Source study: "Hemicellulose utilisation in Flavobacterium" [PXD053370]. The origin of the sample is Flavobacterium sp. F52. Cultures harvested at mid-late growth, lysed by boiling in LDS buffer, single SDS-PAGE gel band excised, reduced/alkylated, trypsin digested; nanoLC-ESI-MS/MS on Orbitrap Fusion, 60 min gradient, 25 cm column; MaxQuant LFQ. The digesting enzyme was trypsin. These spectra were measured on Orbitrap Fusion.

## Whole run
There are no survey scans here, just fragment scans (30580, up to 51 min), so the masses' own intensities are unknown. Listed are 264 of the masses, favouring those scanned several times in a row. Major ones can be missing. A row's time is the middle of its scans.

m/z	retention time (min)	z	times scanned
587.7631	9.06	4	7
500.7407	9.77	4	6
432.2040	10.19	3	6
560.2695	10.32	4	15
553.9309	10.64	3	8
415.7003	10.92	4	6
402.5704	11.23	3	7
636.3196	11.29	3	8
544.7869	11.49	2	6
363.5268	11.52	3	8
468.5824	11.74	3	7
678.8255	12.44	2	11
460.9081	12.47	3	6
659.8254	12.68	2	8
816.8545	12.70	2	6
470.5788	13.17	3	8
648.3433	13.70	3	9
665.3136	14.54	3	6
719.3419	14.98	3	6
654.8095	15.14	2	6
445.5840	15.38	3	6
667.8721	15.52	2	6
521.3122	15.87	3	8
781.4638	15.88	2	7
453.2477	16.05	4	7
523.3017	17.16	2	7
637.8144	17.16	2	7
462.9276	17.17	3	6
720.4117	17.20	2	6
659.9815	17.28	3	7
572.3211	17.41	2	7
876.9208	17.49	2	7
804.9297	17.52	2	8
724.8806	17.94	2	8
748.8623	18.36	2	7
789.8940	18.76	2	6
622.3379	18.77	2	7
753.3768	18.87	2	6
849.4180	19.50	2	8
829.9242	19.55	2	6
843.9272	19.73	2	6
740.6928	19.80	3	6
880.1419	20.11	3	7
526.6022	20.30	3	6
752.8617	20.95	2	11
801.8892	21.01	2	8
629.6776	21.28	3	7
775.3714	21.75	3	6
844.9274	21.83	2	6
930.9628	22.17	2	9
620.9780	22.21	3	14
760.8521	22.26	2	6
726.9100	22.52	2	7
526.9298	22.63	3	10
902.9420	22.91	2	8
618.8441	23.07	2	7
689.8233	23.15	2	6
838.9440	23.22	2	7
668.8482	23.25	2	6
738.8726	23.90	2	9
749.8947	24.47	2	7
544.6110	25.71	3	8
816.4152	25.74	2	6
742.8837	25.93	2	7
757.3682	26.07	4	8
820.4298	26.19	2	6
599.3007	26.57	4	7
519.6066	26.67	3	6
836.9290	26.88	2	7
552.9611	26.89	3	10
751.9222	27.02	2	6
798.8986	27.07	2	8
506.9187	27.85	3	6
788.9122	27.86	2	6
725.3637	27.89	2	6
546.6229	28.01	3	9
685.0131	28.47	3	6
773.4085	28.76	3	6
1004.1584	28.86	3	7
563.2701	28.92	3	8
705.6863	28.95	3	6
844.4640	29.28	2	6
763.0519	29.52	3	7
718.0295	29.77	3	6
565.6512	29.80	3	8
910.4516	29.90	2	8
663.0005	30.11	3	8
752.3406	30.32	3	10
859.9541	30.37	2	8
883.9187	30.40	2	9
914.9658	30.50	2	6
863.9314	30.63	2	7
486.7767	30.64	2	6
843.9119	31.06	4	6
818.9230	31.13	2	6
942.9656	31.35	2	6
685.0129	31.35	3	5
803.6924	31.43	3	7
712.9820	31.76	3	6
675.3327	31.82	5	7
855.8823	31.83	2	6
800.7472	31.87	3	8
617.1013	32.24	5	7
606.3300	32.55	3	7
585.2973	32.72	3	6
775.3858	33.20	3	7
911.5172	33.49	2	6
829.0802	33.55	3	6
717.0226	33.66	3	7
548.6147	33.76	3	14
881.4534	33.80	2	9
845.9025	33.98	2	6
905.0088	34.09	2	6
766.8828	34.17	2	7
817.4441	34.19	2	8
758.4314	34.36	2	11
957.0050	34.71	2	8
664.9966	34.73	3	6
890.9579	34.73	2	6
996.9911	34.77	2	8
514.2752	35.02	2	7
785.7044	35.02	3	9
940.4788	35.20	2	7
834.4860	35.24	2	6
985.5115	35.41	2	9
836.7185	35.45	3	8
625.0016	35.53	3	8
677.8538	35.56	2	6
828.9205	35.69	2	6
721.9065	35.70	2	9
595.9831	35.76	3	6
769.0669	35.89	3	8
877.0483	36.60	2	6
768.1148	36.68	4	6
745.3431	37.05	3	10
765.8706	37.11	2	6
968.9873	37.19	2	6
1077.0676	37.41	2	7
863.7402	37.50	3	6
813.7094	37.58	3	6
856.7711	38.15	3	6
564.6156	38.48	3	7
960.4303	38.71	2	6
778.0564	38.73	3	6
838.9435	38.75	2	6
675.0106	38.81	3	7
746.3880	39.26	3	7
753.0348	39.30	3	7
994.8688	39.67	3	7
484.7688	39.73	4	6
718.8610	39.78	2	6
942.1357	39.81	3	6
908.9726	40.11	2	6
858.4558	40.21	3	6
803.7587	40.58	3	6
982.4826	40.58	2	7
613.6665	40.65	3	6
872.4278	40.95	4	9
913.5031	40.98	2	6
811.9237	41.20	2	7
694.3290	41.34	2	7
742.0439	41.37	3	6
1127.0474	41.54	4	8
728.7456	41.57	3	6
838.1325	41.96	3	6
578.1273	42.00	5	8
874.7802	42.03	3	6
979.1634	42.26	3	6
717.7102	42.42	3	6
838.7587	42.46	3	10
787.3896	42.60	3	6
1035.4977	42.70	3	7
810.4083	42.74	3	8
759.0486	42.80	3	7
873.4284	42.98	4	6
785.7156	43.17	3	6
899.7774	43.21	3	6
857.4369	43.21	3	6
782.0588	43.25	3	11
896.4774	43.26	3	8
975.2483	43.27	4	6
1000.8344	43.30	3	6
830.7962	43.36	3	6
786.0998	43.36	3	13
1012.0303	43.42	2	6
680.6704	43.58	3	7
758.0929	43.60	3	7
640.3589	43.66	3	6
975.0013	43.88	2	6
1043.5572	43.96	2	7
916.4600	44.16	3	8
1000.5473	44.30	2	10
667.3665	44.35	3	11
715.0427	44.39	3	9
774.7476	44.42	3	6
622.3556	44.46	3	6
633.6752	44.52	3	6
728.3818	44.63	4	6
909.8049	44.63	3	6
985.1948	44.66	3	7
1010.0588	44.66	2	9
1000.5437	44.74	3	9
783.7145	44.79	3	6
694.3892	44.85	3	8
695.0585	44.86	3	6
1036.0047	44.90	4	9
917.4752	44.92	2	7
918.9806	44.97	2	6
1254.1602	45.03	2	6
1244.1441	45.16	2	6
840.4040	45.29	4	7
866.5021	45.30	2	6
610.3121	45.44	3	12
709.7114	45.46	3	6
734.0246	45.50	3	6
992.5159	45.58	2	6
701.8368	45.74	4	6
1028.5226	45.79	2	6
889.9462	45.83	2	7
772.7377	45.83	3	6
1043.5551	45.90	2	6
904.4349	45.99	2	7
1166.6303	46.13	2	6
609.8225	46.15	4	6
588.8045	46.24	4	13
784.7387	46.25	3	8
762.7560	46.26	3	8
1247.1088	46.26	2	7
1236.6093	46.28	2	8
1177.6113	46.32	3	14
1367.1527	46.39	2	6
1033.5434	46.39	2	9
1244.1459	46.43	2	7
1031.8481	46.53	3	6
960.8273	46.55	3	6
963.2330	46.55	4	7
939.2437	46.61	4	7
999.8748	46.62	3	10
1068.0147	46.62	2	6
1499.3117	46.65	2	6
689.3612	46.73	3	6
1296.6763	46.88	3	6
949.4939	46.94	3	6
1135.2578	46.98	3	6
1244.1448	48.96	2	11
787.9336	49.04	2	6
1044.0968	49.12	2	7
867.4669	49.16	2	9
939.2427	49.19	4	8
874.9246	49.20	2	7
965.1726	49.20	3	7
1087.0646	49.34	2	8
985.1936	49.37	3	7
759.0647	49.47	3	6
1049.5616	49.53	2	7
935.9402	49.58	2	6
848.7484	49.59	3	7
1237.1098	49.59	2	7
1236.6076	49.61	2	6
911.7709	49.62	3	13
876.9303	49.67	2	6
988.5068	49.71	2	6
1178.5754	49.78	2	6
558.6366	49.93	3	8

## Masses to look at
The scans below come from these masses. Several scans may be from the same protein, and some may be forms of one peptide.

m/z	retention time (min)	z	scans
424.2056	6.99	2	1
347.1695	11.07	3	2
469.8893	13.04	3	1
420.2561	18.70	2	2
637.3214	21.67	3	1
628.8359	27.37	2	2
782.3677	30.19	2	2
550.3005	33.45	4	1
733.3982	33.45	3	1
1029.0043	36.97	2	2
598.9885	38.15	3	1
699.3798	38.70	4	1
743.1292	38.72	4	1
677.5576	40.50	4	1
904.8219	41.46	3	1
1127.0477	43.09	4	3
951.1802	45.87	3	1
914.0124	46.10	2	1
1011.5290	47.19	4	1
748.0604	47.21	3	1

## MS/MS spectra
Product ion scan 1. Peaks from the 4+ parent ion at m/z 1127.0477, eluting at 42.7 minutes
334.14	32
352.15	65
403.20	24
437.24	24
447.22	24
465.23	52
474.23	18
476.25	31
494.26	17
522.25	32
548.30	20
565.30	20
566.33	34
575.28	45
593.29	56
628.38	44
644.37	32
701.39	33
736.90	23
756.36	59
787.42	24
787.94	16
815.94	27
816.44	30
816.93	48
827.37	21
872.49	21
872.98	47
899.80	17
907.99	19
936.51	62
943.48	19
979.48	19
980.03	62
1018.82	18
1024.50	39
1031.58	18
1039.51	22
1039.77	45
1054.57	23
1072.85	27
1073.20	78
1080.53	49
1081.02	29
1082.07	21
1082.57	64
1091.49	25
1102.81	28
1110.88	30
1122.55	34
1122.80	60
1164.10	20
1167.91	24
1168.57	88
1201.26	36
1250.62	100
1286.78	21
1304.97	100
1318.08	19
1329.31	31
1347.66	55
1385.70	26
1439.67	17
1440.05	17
Peak labels: none made
Leading candidate: no peptide assigned

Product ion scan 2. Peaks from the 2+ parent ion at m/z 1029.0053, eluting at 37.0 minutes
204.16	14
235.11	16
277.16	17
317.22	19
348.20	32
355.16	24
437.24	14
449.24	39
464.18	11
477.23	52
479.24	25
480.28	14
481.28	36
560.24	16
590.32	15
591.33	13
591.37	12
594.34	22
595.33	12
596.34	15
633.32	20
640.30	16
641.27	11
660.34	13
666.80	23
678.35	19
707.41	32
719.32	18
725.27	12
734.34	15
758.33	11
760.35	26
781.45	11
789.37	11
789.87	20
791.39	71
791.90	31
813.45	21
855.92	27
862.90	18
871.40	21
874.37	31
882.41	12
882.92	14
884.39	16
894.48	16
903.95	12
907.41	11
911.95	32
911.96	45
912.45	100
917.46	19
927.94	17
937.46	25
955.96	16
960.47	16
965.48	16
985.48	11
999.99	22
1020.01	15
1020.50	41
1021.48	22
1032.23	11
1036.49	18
Peak labels:
mz,ion
317.22,y3+ +LGK
480.28,y4+ +Y
707.41,y6+ +IN
633.32,y11++
734.34,y13++ +SD
911.96,y16++ +IEI
985.48,y17++ +F
235.11,b2+ +SF
348.20,b3+ +I
477.23,b4+ +E
590.32,b5+ +I
907.41,b8+ +SDD
640.30,b11++ +KED
789.37,b14++ +AIN
955.96,b17++ +YLG
666.80,b12-H2O++
449.24,a4+
1020.01,parent-H2O++
1020.50,parent-NH3++
789.87,b14++ M+1
Leading candidate: SFIEISDDKEDAINYLGK - almost certain

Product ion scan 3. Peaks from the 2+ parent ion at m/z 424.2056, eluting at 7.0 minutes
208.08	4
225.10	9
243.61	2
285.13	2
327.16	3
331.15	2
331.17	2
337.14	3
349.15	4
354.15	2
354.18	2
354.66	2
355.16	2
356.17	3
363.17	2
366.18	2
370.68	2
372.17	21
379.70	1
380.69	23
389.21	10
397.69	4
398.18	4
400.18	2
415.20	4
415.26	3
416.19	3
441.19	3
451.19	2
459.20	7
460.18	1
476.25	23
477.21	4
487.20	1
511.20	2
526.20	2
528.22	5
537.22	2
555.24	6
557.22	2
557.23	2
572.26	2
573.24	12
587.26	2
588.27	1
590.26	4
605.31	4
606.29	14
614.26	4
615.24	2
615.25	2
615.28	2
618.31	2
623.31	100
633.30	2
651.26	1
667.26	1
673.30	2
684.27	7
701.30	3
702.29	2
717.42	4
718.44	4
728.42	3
Peak labels:
mz,ion
389.21,y3+ +NQK
476.25,y4+ +S
623.31,y5+ +F
380.69,y6++ +H
225.10,b2+ +SH
372.17,b3+ +F
459.20,b4+ +S
573.24,b5+ +N
701.30,b6+ +Q
605.31,y5-H2O+
606.29,y5-NH3+
354.15,b3-H2O+
441.19,b4-H2O+
555.24,b5-H2O+
684.27,b6-NH3+
673.30,a6+
415.20,parent-H2O++
285.13,internal HF
349.15,internal FSN
477.21,internal FSNQ
Leading candidate: SHFSNQK - almost certain

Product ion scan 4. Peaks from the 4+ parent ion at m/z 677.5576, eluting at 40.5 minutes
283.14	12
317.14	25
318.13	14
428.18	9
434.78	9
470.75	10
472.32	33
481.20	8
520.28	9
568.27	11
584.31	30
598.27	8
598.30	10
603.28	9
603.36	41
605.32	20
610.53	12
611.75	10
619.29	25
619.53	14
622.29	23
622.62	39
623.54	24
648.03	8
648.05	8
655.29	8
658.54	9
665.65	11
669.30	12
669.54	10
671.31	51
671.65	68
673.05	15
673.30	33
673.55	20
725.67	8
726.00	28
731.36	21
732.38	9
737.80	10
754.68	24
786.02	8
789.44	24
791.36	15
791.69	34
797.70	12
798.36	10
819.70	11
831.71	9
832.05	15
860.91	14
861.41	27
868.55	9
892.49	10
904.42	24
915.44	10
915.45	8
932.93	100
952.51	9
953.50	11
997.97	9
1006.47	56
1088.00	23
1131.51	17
Peak labels:
mz,ion
472.32,y4+
603.36,y5+ +M
789.44,y6+ +W
952.51,y7+ +Y
605.32,y9++ +EK
731.36,y11++ +HD
860.91,y14++ +GSD
904.42,y15++ +S
603.28,y15+++
932.93,y16++ +G
622.29,y16+++
1006.47,y17++ +F
671.31,y17+++
1088.00,y18++ +Y
725.67,y18+++
1131.51,y19++ +S
754.68,y19+++
598.27,y20++++ +Q
623.54,y21++++ +T
318.13,b3+ +TDT
997.97,y17-NH3++
428.18,b4-H2O+
673.05,parent-H2O++++
673.30,parent-NH3++++
317.14,internal TQS
622.62,y16+++ M+1
671.65,y17+++ M+1
673.55,parent-NH3++++ M+1
861.41,y14++ M+1
953.50,y7+ M+1
Leading candidate: TDTQSYFGSGSDHDEKYWMALLR - almost certain

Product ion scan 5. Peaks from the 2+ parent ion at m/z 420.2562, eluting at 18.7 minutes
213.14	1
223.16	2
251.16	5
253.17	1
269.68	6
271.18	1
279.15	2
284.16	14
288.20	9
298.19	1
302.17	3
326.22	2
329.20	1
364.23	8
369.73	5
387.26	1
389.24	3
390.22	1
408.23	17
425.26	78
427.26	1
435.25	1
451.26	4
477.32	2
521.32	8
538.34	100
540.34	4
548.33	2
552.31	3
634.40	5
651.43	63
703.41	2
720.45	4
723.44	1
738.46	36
Peak labels:
mz,ion
288.20,y2+ +IR
425.26,y3+ +H
538.34,y4+ +I
269.68,y4++
651.43,y5+ +L
326.22,y5++
738.46,y6+ +S
369.73,y6++
302.17,b3+ +TSL
552.31,b5+ +IH
271.18,y2-NH3+
408.23,y3-NH3+
521.32,y4-NH3+
634.40,y5-NH3+
720.45,y6-H2O+
284.16,b3-H2O+
364.23,internal LIH
451.26,internal SLIH
477.32,internal LIHI
Leading candidate: TSLIHIR - almost certain

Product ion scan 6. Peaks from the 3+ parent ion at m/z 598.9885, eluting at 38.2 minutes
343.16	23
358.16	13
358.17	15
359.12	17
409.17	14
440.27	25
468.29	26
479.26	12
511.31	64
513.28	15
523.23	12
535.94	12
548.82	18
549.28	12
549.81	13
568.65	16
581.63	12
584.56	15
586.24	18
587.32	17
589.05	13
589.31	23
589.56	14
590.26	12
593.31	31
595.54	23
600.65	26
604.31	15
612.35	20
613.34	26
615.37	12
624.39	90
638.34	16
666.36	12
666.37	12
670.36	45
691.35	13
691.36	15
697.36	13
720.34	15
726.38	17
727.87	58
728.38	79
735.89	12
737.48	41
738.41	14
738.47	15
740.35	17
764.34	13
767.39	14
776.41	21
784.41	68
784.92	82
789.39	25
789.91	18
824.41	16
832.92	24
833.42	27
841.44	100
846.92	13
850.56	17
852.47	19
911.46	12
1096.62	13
Peak labels:
mz,ion
440.27,y3+ +HKR
511.31,y4+ +A
624.39,y5+ +L
737.48,y6+ +I
850.56,y7+ +L
1096.62,y9+ +MD
548.82,y9++
613.34,y10++ +E
670.36,y11++ +N
727.87,y12++ +D
784.41,y13++ +L
841.44,y14++ +N
832.92,y14-NH3++
593.31,parent-NH3+++
343.16,internal NLD
728.38,y12++ M+1
784.92,y13++ M+1
833.42,y14-NH3++ M+1
Leading candidate: INLDNEMDLILAHKR - almost certain
From: histidine kinase (cph1_4, A0AAC9GJP6, Flavobacterium anhuiense)

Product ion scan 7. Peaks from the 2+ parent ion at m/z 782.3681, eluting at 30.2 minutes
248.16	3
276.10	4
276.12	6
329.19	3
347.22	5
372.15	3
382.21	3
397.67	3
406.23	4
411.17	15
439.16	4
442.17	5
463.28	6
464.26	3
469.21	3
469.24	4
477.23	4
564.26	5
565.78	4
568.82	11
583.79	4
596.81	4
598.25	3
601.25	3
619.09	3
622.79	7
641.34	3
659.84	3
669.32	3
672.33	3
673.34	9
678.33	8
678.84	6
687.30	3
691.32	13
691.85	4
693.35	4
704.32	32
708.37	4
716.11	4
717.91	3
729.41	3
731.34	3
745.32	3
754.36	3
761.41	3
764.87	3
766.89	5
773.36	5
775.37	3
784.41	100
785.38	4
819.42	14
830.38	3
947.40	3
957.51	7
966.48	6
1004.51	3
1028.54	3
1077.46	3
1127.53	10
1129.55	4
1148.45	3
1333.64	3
Peak labels:
mz,ion
347.22,y3+ +SLK
691.32,y6+ +NDD
819.42,y7+ +K
966.48,y8+ +F
1129.55,y9+ +Y
622.79,y10++ +D
704.32,y11++ +Y
598.25,b5+
745.32,b6+ +F
773.36,parent-H2O++
Leading candidate: GVYDYFKNDDSLK - almost certain
Further peaks fit a co-eluting peptide: SMGYPLNYYDNTK/2 at m/z 783.35, with b3+ 276.10, b4+ 439.16, y4+ 477.23, y9+ 1127.53

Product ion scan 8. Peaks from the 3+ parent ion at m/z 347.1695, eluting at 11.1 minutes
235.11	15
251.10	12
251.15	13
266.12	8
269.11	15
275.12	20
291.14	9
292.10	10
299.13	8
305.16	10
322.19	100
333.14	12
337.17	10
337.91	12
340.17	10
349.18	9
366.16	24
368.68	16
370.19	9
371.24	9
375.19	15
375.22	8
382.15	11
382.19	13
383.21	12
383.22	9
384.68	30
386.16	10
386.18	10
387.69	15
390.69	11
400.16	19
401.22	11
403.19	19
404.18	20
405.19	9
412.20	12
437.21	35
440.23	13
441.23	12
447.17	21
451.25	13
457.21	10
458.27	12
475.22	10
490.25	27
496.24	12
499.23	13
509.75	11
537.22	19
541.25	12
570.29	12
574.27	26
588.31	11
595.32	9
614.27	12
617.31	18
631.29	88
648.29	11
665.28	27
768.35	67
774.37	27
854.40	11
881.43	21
Peak labels:
mz,ion
375.22,y3+ +VEK
490.25,y4+ +D
774.37,y6+ +HF
387.69,y6++
266.12,b3+ +GAH
403.19,b4+ +H
665.28,b6+ +FD
333.14,b6++
375.19,a4+
Leading candidate: GAHHFDVEK - highly likely
From: Peptidase T (pepT, A0ABY0LKM9, Flavobacterium anhuiense)
Further peaks fit a co-eluting peptide: HPMHLHGHDFR/4 at m/z 346.67, with y2+ 322.19, b3+ 366.16, y3+ 437.21, y4+ 574.27, y5+ 631.29, y6+ 768.35, y7+ 881.43

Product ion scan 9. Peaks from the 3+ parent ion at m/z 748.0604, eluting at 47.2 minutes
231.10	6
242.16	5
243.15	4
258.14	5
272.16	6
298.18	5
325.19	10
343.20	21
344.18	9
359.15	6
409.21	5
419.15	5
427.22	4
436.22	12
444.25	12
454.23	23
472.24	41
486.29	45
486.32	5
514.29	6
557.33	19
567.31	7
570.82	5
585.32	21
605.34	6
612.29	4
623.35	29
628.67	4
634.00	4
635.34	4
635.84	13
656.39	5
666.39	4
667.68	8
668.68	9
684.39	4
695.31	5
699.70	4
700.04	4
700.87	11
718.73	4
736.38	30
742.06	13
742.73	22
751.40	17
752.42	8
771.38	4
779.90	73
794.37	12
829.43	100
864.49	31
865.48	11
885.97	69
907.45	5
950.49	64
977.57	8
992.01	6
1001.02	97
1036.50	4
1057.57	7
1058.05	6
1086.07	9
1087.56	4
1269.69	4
Peak labels:
mz,ion
486.29,y4+
623.35,y5+ +H
751.40,y6+ +Q
864.49,y7+ +I
977.57,y8+ +L
570.82,y9++ +Y
1269.69,y10+ +E
635.34,y10++
700.87,y11++ +M
736.38,y12++ +A
779.90,y13++ +S
829.43,y14++ +V
885.97,y15++ +I
950.49,y16++ +E
1001.02,y17++ +T
667.68,y17+++
1057.57,y18++ +I
1086.07,y19++ +G
343.20,b4+
472.24,b5+ +E
585.32,b6+ +I
684.39,b7+ +V
605.34,y5-H2O+
771.38,y13-NH3++
325.19,b4-H2O+
454.23,b5-H2O+
567.31,b6-H2O+
666.39,b7-H2O+
557.33,a6+
656.39,a7+
742.06,parent-H2O+++
258.14,internal VSA
344.18,internal ITE
419.15,internal SAME
Leading candidate: AGITEIVSAMEYLIQHPEIK - almost certain
From: Peptidase T (pepT, A0ABY0LKM9, Flavobacterium anhuiense)

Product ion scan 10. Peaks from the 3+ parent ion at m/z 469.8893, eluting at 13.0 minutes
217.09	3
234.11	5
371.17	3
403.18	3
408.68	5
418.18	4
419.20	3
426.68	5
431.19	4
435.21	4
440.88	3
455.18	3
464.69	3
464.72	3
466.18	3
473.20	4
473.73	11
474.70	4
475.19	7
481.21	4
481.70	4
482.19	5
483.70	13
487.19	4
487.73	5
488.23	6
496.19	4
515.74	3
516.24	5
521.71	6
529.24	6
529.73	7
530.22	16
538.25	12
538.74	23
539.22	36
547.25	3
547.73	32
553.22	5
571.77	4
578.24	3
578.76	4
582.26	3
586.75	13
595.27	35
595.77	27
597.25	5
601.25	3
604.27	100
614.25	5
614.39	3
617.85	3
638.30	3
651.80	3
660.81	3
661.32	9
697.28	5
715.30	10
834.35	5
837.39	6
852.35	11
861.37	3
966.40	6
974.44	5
Peak labels:
mz,ion
234.11,y2+ +TN
371.17,y3+ +H
614.25,y5+ +QD
715.30,y6+ +T
852.35,y7+ +H
426.68,y7++
966.40,y8+ +N
483.70,y8++
547.73,y9++ +Q
604.27,y10++ +L
403.18,y10+++
660.81,y11++ +L
638.30,b11++
697.28,y6-H2O+
834.35,y7-H2O+
474.70,y8-H2O++
475.19,y8-NH3++
539.22,y9-NH3++
595.27,y10-H2O++
595.77,y10-NH3++
651.80,y11-H2O++
481.21,internal QNHT
Leading candidate: SLLQNHTQDHTN - almost certain

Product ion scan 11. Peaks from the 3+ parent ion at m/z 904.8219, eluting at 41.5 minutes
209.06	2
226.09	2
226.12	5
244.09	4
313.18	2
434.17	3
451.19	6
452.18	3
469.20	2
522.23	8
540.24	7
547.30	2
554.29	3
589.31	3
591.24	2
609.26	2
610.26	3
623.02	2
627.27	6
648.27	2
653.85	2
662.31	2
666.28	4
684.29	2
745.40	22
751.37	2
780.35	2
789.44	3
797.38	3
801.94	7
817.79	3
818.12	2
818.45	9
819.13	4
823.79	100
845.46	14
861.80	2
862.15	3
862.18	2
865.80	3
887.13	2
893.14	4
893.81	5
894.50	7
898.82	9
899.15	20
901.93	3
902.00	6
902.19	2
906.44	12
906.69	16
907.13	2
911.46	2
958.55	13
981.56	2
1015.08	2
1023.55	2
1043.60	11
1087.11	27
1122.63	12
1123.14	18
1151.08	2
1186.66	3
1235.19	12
Peak labels:
mz,ion
894.50,y8+
589.31,y11++ +PAD
745.40,y14++ +PSK
801.94,y15++ +I
845.46,y16++ +S
902.00,y17++ +I
958.55,y18++ +L
1015.08,y19++ +I
1043.60,y20++ +G
1087.11,y21++ +S
1122.63,y22++ +A
1186.66,y23++ +Q
1235.19,y24++ +P
823.79,y24+++
861.80,y25+++ +N
244.09,b2+ +EN
469.20,b4+ +PQ
540.24,b5+ +A
627.27,b6+ +S
684.29,b7+ +G
797.38,b8+ +I
451.19,b4-H2O+
452.18,b4-NH3+
522.23,b5-H2O+
609.26,b6-H2O+
666.28,b7-H2O+
780.35,b8-NH3+
898.82,parent-H2O+++
899.15,parent-NH3+++
554.29,internal PQASGI
1123.14,y22++ M+1
Leading candidate: ENPQASGILISIPSKPADPIGAFVYK - almost certain

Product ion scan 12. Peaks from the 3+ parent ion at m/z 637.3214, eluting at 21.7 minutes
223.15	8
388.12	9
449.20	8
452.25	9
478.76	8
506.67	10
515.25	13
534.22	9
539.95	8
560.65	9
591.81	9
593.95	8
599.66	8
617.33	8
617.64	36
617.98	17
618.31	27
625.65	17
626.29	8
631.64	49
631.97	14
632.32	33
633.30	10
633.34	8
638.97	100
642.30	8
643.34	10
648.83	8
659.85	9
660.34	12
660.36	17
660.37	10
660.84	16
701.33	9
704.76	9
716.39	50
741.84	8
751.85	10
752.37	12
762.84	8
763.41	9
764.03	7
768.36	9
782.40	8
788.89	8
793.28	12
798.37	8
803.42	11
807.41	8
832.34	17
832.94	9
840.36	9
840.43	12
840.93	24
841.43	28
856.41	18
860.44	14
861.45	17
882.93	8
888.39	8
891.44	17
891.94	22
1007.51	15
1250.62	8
Peak labels:
mz,ion
716.39,y6+
803.42,y7+ +S
860.44,y8+ +G
1007.51,y9+ +F
891.44,y16++
515.25,b5+
643.34,b6+ +K
1250.62,y11-NH3+
782.40,y14-H2O++
882.93,y16-NH3++
631.64,parent-NH3+++
891.94,y16++ M+1
Leading candidate: KAEDAKPYFGSPETITR - highly likely

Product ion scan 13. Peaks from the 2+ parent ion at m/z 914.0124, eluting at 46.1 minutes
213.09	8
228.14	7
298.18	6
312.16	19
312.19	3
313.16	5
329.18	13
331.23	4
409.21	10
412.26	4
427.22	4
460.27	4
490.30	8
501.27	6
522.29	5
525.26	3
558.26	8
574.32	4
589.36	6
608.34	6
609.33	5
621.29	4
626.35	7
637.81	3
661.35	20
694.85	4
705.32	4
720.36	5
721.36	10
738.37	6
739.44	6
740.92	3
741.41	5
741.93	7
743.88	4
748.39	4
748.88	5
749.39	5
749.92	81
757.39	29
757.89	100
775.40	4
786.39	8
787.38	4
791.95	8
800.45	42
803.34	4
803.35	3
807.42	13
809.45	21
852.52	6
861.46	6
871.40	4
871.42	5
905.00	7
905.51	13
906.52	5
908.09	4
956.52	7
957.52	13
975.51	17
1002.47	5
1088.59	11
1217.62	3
Peak labels:
mz,ion
331.23,y3+ +LAK
574.32,y5+ +NE
661.35,y6+ +S
861.46,y8+ +TV
975.51,y9+ +N
1088.59,y10+ +L
749.92,y14++
800.45,y15++ +T
228.14,b2+ +NI
329.18,b3+ +T
626.35,b6+ +PLS
739.44,b7+ +L
852.52,b8+ +L
740.92,y14-H2O++
741.41,y14-NH3++
791.95,y15-NH3++
312.16,b3-NH3+
409.21,b4-NH3+
522.29,b5-NH3+
608.34,b6-H2O+
609.33,b6-NH3+
905.00,parent-H2O++
905.51,parent-NH3++
298.18,internal PLS
312.19,internal ITP
Leading candidate: NITPLSLLNTVSNELAK - almost certain
From: DNA 3'-5' helicase (addA, A0AAC9D213, Flavobacterium anhuiense)

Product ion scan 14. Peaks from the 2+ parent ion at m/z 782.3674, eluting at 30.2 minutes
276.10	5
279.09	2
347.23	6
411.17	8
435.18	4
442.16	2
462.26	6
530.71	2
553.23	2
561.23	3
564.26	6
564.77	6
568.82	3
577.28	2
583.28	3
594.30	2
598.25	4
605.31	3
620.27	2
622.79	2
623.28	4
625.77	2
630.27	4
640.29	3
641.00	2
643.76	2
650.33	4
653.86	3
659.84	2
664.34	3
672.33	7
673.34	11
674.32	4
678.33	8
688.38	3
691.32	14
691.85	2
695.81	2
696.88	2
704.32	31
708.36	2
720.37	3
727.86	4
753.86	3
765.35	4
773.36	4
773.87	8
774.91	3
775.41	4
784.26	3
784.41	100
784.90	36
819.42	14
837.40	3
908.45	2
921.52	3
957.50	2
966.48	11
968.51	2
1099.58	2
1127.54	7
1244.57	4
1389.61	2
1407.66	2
The same precursor as scan 7 and at about the same time. Shared peaks include scan 7's b5+, y3+, y6+, y7+, y8+, y10++ and y11++.
Peak labels:
mz,ion
347.23,y3+ +SLK
577.28,y5+ +DD
691.32,y6+ +N
819.42,y7+ +K
966.48,y8+ +F
1244.57,y10+ +DY
622.79,y10++
704.32,y11++ +Y
753.86,y12++ +V
435.18,b4+
598.25,b5+ +Y
1389.61,y11-H2O+
695.81,y11-NH3++
643.76,b11-H2O++
773.36,parent-H2O++
442.16,internal YDY
Leading candidate: GVYDYFKNDDSLK - almost certain

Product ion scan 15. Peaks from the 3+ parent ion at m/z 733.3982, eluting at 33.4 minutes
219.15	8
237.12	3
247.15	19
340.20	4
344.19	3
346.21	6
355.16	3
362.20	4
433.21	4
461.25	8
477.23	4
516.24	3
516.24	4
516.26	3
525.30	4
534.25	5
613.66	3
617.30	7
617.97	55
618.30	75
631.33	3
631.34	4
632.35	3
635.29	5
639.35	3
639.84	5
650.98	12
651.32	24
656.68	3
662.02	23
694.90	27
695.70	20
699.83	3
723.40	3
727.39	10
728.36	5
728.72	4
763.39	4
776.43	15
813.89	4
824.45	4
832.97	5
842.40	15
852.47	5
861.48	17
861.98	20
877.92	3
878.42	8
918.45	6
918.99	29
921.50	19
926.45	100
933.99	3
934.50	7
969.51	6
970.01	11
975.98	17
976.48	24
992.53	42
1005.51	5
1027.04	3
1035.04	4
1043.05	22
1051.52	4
Peak labels:
mz,ion
362.20,y3+ +NTK
723.40,y6+ +ITF
824.45,y7+ +T
921.50,y8+ +P
461.25,y8++
525.30,y9++ +K
694.90,y12++ +PNK
776.43,y13++ +Y
832.97,y14++ +L
861.48,y15++ +G
992.53,y17++ +FD
662.02,y17+++
1043.05,y18++ +T
695.70,y18+++
477.23,b4+
534.25,b5+ +G
639.35,b11++
918.99,b16++
852.47,y15-H2O++
344.19,b3-H2O+
516.24,b5-H2O+
727.39,parent-H2O+++
340.20,internal PNK
433.21,internal FDGL
861.98,y15++ M+1
Leading candidate: ITFDGLYPNKKPTITFNTK - almost certain
Further peaks fit a co-eluting peptide: VFVPAGEVYTEEIKNSQMR/3 at m/z 733.03, with b2+ 247.15, b3+ 346.21, y5+ 635.29, y6+ 763.39, y8+ 1005.51

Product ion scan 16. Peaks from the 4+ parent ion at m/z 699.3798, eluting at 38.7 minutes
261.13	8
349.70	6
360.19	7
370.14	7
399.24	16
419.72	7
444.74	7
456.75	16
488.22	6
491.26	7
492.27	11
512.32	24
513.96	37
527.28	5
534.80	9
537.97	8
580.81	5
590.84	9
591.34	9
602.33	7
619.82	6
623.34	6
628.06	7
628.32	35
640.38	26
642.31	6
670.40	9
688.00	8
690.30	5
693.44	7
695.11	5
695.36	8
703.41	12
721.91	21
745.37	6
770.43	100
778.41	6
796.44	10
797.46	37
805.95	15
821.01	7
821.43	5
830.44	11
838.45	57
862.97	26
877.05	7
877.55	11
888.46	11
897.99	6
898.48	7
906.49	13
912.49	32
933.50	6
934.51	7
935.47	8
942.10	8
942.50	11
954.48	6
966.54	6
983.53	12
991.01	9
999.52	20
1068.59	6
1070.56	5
Peak labels:
mz,ion
491.26,y4+
628.32,y5+ +H
838.45,y7+ +PL
419.72,y7++
966.54,y8+ +K
590.84,y10++ +LT
640.38,y11++ +V
721.91,y12++ +Y
770.43,y13++ +P
513.96,y13+++
805.95,y14++ +A
862.97,y15++ +N
906.49,y16++ +S
999.52,y18++ +DA
399.24,b3+ +RIE
512.32,b4+ +L
349.70,b5++ +W
797.46,b6+ +V
912.49,b7+ +D
456.75,b7++
983.53,b8+ +A
492.27,b8++
1070.56,b9+ +S
821.43,y7-NH3+
897.99,y16-NH3++
933.50,y17-NH3++
991.01,y18-NH3++
527.28,b9-NH3++
619.82,b11-NH3++
695.11,parent-NH3++++
261.13,internal PY
360.19,internal PYV
898.48,y16-NH3++ M+1
Leading candidate: RIELWVDASNAPYVLTKPLHTSQR - about even / RIELWVDASNAPYVITKPLHTSQR - about even
These differ only by I and L, which have the same mass.
From: Predicted DNA-binding transcriptional regulator YafY, contains an HTH and WYL domains (SAMN02927916_2743, A0ABY0LVP3, Flavobacterium anhuiense)

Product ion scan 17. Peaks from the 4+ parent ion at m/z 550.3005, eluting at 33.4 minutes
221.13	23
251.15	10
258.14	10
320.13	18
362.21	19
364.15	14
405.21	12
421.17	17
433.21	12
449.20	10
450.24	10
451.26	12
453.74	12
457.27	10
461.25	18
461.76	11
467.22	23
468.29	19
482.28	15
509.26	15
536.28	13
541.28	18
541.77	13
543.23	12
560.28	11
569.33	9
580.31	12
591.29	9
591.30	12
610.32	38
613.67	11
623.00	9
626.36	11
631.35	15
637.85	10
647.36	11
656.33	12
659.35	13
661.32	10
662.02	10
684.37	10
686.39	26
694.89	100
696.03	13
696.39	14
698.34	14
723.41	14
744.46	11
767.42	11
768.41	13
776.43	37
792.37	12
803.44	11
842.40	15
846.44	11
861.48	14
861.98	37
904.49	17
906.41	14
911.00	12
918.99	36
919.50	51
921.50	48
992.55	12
The same neutral mass as scan 15, in a different charge state and at about the same time. Shared peaks include that scan's b16++, y6+, y8+, y8++, y12++, y13++, y15++ and y17+++.
Peak labels:
mz,ion
509.26,y4+
610.32,y5+ +T
723.41,y6+ +I
921.50,y8+ +PT
461.25,y8++
694.89,y12++
776.43,y13++ +Y
861.48,y15++ +GL
662.02,y17+++ +FD
362.21,b3+ +ITF
918.99,b16++
637.85,y11-NH3++
686.39,y12-NH3++
767.42,y13-H2O++
364.15,internal TFD
421.17,internal TFDG
449.20,internal DGLY
468.29,internal PNKK
919.50,b16++ M+1
Leading candidate: ITFDGLYPNKKPTITFNTK - almost certain

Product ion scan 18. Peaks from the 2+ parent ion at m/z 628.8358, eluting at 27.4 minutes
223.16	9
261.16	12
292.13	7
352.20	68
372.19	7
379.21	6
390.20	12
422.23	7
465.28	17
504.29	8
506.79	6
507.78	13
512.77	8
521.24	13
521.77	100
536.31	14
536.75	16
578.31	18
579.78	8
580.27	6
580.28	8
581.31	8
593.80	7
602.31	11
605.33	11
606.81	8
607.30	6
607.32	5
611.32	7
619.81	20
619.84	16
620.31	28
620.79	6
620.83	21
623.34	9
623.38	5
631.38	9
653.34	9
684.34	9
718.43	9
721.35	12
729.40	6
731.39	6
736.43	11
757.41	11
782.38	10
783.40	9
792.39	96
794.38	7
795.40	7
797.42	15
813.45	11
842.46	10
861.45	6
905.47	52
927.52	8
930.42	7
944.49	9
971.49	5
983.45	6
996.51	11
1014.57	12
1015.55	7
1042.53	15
Peak labels:
mz,ion
261.16,y2+ +NK
390.20,y3+ +E
521.24,y4+ +M
721.35,y6+ +SL
792.39,y7+ +A
905.47,y8+ +I
1042.53,y9+ +H
521.77,y9++
578.31,y10++ +L
352.20,b3+ +TLH
465.28,b4+ +I
536.31,b5+ +A
623.34,b6+ +S
736.43,b7+ +L
996.51,b9+ +ME
372.19,y3-H2O+
512.77,y9-H2O++
605.33,b6-H2O+
718.43,b7-H2O+
620.31,parent-NH3++
Leading candidate: TLHIASLMENK - almost certain

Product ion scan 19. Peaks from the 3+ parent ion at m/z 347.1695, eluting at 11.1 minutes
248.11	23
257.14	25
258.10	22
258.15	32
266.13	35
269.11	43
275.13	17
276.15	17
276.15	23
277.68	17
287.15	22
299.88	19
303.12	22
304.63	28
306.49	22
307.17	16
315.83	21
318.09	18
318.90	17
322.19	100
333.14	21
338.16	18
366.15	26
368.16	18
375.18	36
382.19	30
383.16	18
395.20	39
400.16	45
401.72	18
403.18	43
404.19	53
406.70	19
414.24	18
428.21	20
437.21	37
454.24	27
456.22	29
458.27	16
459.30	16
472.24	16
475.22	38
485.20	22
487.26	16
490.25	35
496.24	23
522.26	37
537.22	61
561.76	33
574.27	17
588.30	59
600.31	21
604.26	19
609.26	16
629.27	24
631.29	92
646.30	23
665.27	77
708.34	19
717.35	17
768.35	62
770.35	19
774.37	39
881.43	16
Same precursor as scan 8 and at about the same time. Shared peaks include that scan's b3+, b4+, b6+, b6++, y4+ and y6+.
Peak labels:
mz,ion
276.15,y2+ +EK
490.25,y4+ +DV
774.37,y6+ +HF
456.22,y7++ +H
266.13,b3+ +GAH
403.18,b4+ +H
665.27,b6+ +FD
333.14,b6++
258.15,y2-H2O+
472.24,y4-H2O+
248.11,b3-H2O+
375.18,a4+
Leading candidate: GAHHFDVEK - almost certain
From: Peptidase T (pepT, A0ABY0LKM9, Flavobacterium anhuiense)
Further peaks fit a co-eluting peptide: HPMHLHGHDFR/4 at m/z 346.67, with y2+ 322.19, y3+ 437.21, y4+ 574.27, y5+ 631.29, y6+ 768.35, y7+ 881.43

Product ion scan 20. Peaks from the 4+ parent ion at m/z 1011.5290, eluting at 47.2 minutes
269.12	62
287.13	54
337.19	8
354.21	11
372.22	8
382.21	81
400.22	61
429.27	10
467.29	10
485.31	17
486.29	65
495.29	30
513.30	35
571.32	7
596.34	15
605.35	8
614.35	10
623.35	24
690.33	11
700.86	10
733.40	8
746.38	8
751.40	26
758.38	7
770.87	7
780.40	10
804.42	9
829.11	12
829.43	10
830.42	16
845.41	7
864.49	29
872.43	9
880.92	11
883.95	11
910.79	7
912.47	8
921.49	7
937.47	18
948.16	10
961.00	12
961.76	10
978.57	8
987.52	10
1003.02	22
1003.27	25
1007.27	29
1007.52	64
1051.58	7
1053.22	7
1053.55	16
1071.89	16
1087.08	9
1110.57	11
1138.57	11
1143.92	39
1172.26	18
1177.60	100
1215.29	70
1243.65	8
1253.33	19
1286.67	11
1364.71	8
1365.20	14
Against scan 9, this peptide measures about 1800.93 Da heavier. Recurring here: that scan's y4+, y5+, y6+, y7+, y11++ and y14++.
Peak labels:
mz,ion
486.29,y4+
623.35,y5+ +H
751.40,y6+ +Q
864.49,y7+ +I
700.86,y11++
829.43,y14++ +VSA
829.11,y22+++
1071.89,y30+++
1143.92,y32+++ +TD
1177.60,y33+++ +T
1215.29,y34+++ +I
287.13,b3+ +GQT
400.22,b4+ +I
513.30,b5+ +I
614.35,b6+ +T
830.42,b8+ +TD
1286.67,b26++
733.40,y6-H2O+
269.12,b3-H2O+
382.21,b4-H2O+
495.29,b5-H2O+
596.34,b6-H2O+
372.22,a4+
485.31,a5+
1007.27,parent-NH3++++
429.27,internal TIIT
1007.52,parent-NH3++++ M+1
Leading candidate: GQTIITTDGTTLLGADDKAGITEIVSAMEYLIQHPEIK - highly likely
From: Peptidase T (pepT, A0ABY0LKM9, Flavobacterium anhuiense)

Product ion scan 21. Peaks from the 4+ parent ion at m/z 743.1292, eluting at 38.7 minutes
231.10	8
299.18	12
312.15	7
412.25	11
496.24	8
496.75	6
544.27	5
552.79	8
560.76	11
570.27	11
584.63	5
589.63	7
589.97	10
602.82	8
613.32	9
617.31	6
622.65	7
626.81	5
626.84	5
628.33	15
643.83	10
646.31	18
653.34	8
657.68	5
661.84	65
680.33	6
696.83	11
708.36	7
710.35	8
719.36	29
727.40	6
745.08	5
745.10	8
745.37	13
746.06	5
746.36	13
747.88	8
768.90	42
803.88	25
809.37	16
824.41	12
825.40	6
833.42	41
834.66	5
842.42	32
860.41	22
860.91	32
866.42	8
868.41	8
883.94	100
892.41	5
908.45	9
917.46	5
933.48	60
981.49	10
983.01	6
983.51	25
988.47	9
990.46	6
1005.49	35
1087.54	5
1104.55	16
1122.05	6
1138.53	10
Peak labels:
mz,ion
613.32,y10++
661.84,y11++ +P
719.36,y12++ +D
768.90,y13++ +V
833.42,y14++ +E
883.94,y15++ +T
589.63,y15+++
933.48,y16++ +V
622.65,y16+++
983.01,y17++ +V
1122.05,y19++ +DY
824.41,y21+++ +EV
299.18,b3+ +IAN
412.25,b4+ +L
628.33,b6+ +SE
727.40,b7+ +V
842.42,b8+ +D
1005.49,b9+ +Y
1104.55,b10+ +V
653.34,y11-NH3++
710.35,y12-H2O++
825.40,b8-NH3+
988.47,b9-NH3+
312.15,internal VDP
589.97,y15+++ M+1
Leading candidate: IANLSEVDYVVTEVDPSDEKLQSYKK - almost certain

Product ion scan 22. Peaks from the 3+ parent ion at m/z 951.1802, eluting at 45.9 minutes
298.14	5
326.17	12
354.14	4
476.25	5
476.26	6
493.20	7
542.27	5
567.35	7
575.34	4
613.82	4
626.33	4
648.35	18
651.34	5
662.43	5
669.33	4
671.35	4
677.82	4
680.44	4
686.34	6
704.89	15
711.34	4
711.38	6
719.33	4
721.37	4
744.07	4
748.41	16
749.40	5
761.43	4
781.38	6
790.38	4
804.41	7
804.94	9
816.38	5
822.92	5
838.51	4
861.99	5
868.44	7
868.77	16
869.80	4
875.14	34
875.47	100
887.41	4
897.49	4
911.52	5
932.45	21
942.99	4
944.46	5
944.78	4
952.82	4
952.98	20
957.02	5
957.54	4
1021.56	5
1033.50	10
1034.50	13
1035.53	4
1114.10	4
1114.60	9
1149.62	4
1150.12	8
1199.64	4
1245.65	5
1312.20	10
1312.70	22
Peak labels: none made
Leading candidate: unidentified
Some peaks fit a peptide that may have been co-isolated: TVPVGILGTAEDATLGLIVTGPNVESAMK/3 at m/z 951.85, with b7+ 680.44, b9+ 838.51, y9+ 932.45, y10+ 1033.50, y12+ 1245.65

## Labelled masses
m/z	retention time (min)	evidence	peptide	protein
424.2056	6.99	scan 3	SHFSNQK	-
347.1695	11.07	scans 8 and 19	GAHHFDVEK	pepT
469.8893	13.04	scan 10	SLLQNHTQDHTN	-
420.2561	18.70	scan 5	TSLIHIR	-
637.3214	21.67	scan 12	KAEDAKPYFGSPETITR	-
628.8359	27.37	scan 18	TLHIASLMENK	-
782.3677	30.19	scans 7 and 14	GVYDYFKNDDSLK	-
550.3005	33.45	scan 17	ITFDGLYPNKKPTITFNTK	-
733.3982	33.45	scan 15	ITFDGLYPNKKPTITFNTK	-
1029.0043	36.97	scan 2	SFIEISDDKEDAINYLGK	-
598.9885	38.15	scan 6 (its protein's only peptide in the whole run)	INLDNEMDLILAHKR	histidine kinase (A0AAC9GJP6) (rests on one peptide)
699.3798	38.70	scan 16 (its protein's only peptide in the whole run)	RIELWVDASNAPYVLTKPLHTSQR (I or L uncertain)	Predicted DNA-binding transcriptional regulator YafY, contains an HTH and WYL domains (A0ABY0LVP3) (rests on one peptide)
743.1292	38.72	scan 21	IANLSEVDYVVTEVDPSDEKLQSYKK	-
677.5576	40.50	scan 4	TDTQSYFGSGSDHDEKYWMALLR	-
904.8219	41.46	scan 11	ENPQASGILISIPSKPADPIGAFVYK	-
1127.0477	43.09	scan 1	no label	-
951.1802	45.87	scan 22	no label	-
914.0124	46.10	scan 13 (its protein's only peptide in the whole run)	NITPLSLLNTVSNELAK	addA (rests on one peptide)
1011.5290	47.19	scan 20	GQTIITTDGTTLLGADDKAGITEIVSAMEYLIQHPEIK	pepT
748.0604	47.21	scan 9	AGITEIVSAMEYLIQHPEIK	pepT

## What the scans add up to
- Scans 8, 9, 19 and 20: 3 peptides of Peptidase T (pepT, A0ABY0LKM9, Flavobacterium anhuiense). These scans cover residues 126-163 and 180-188 of its 425 residues.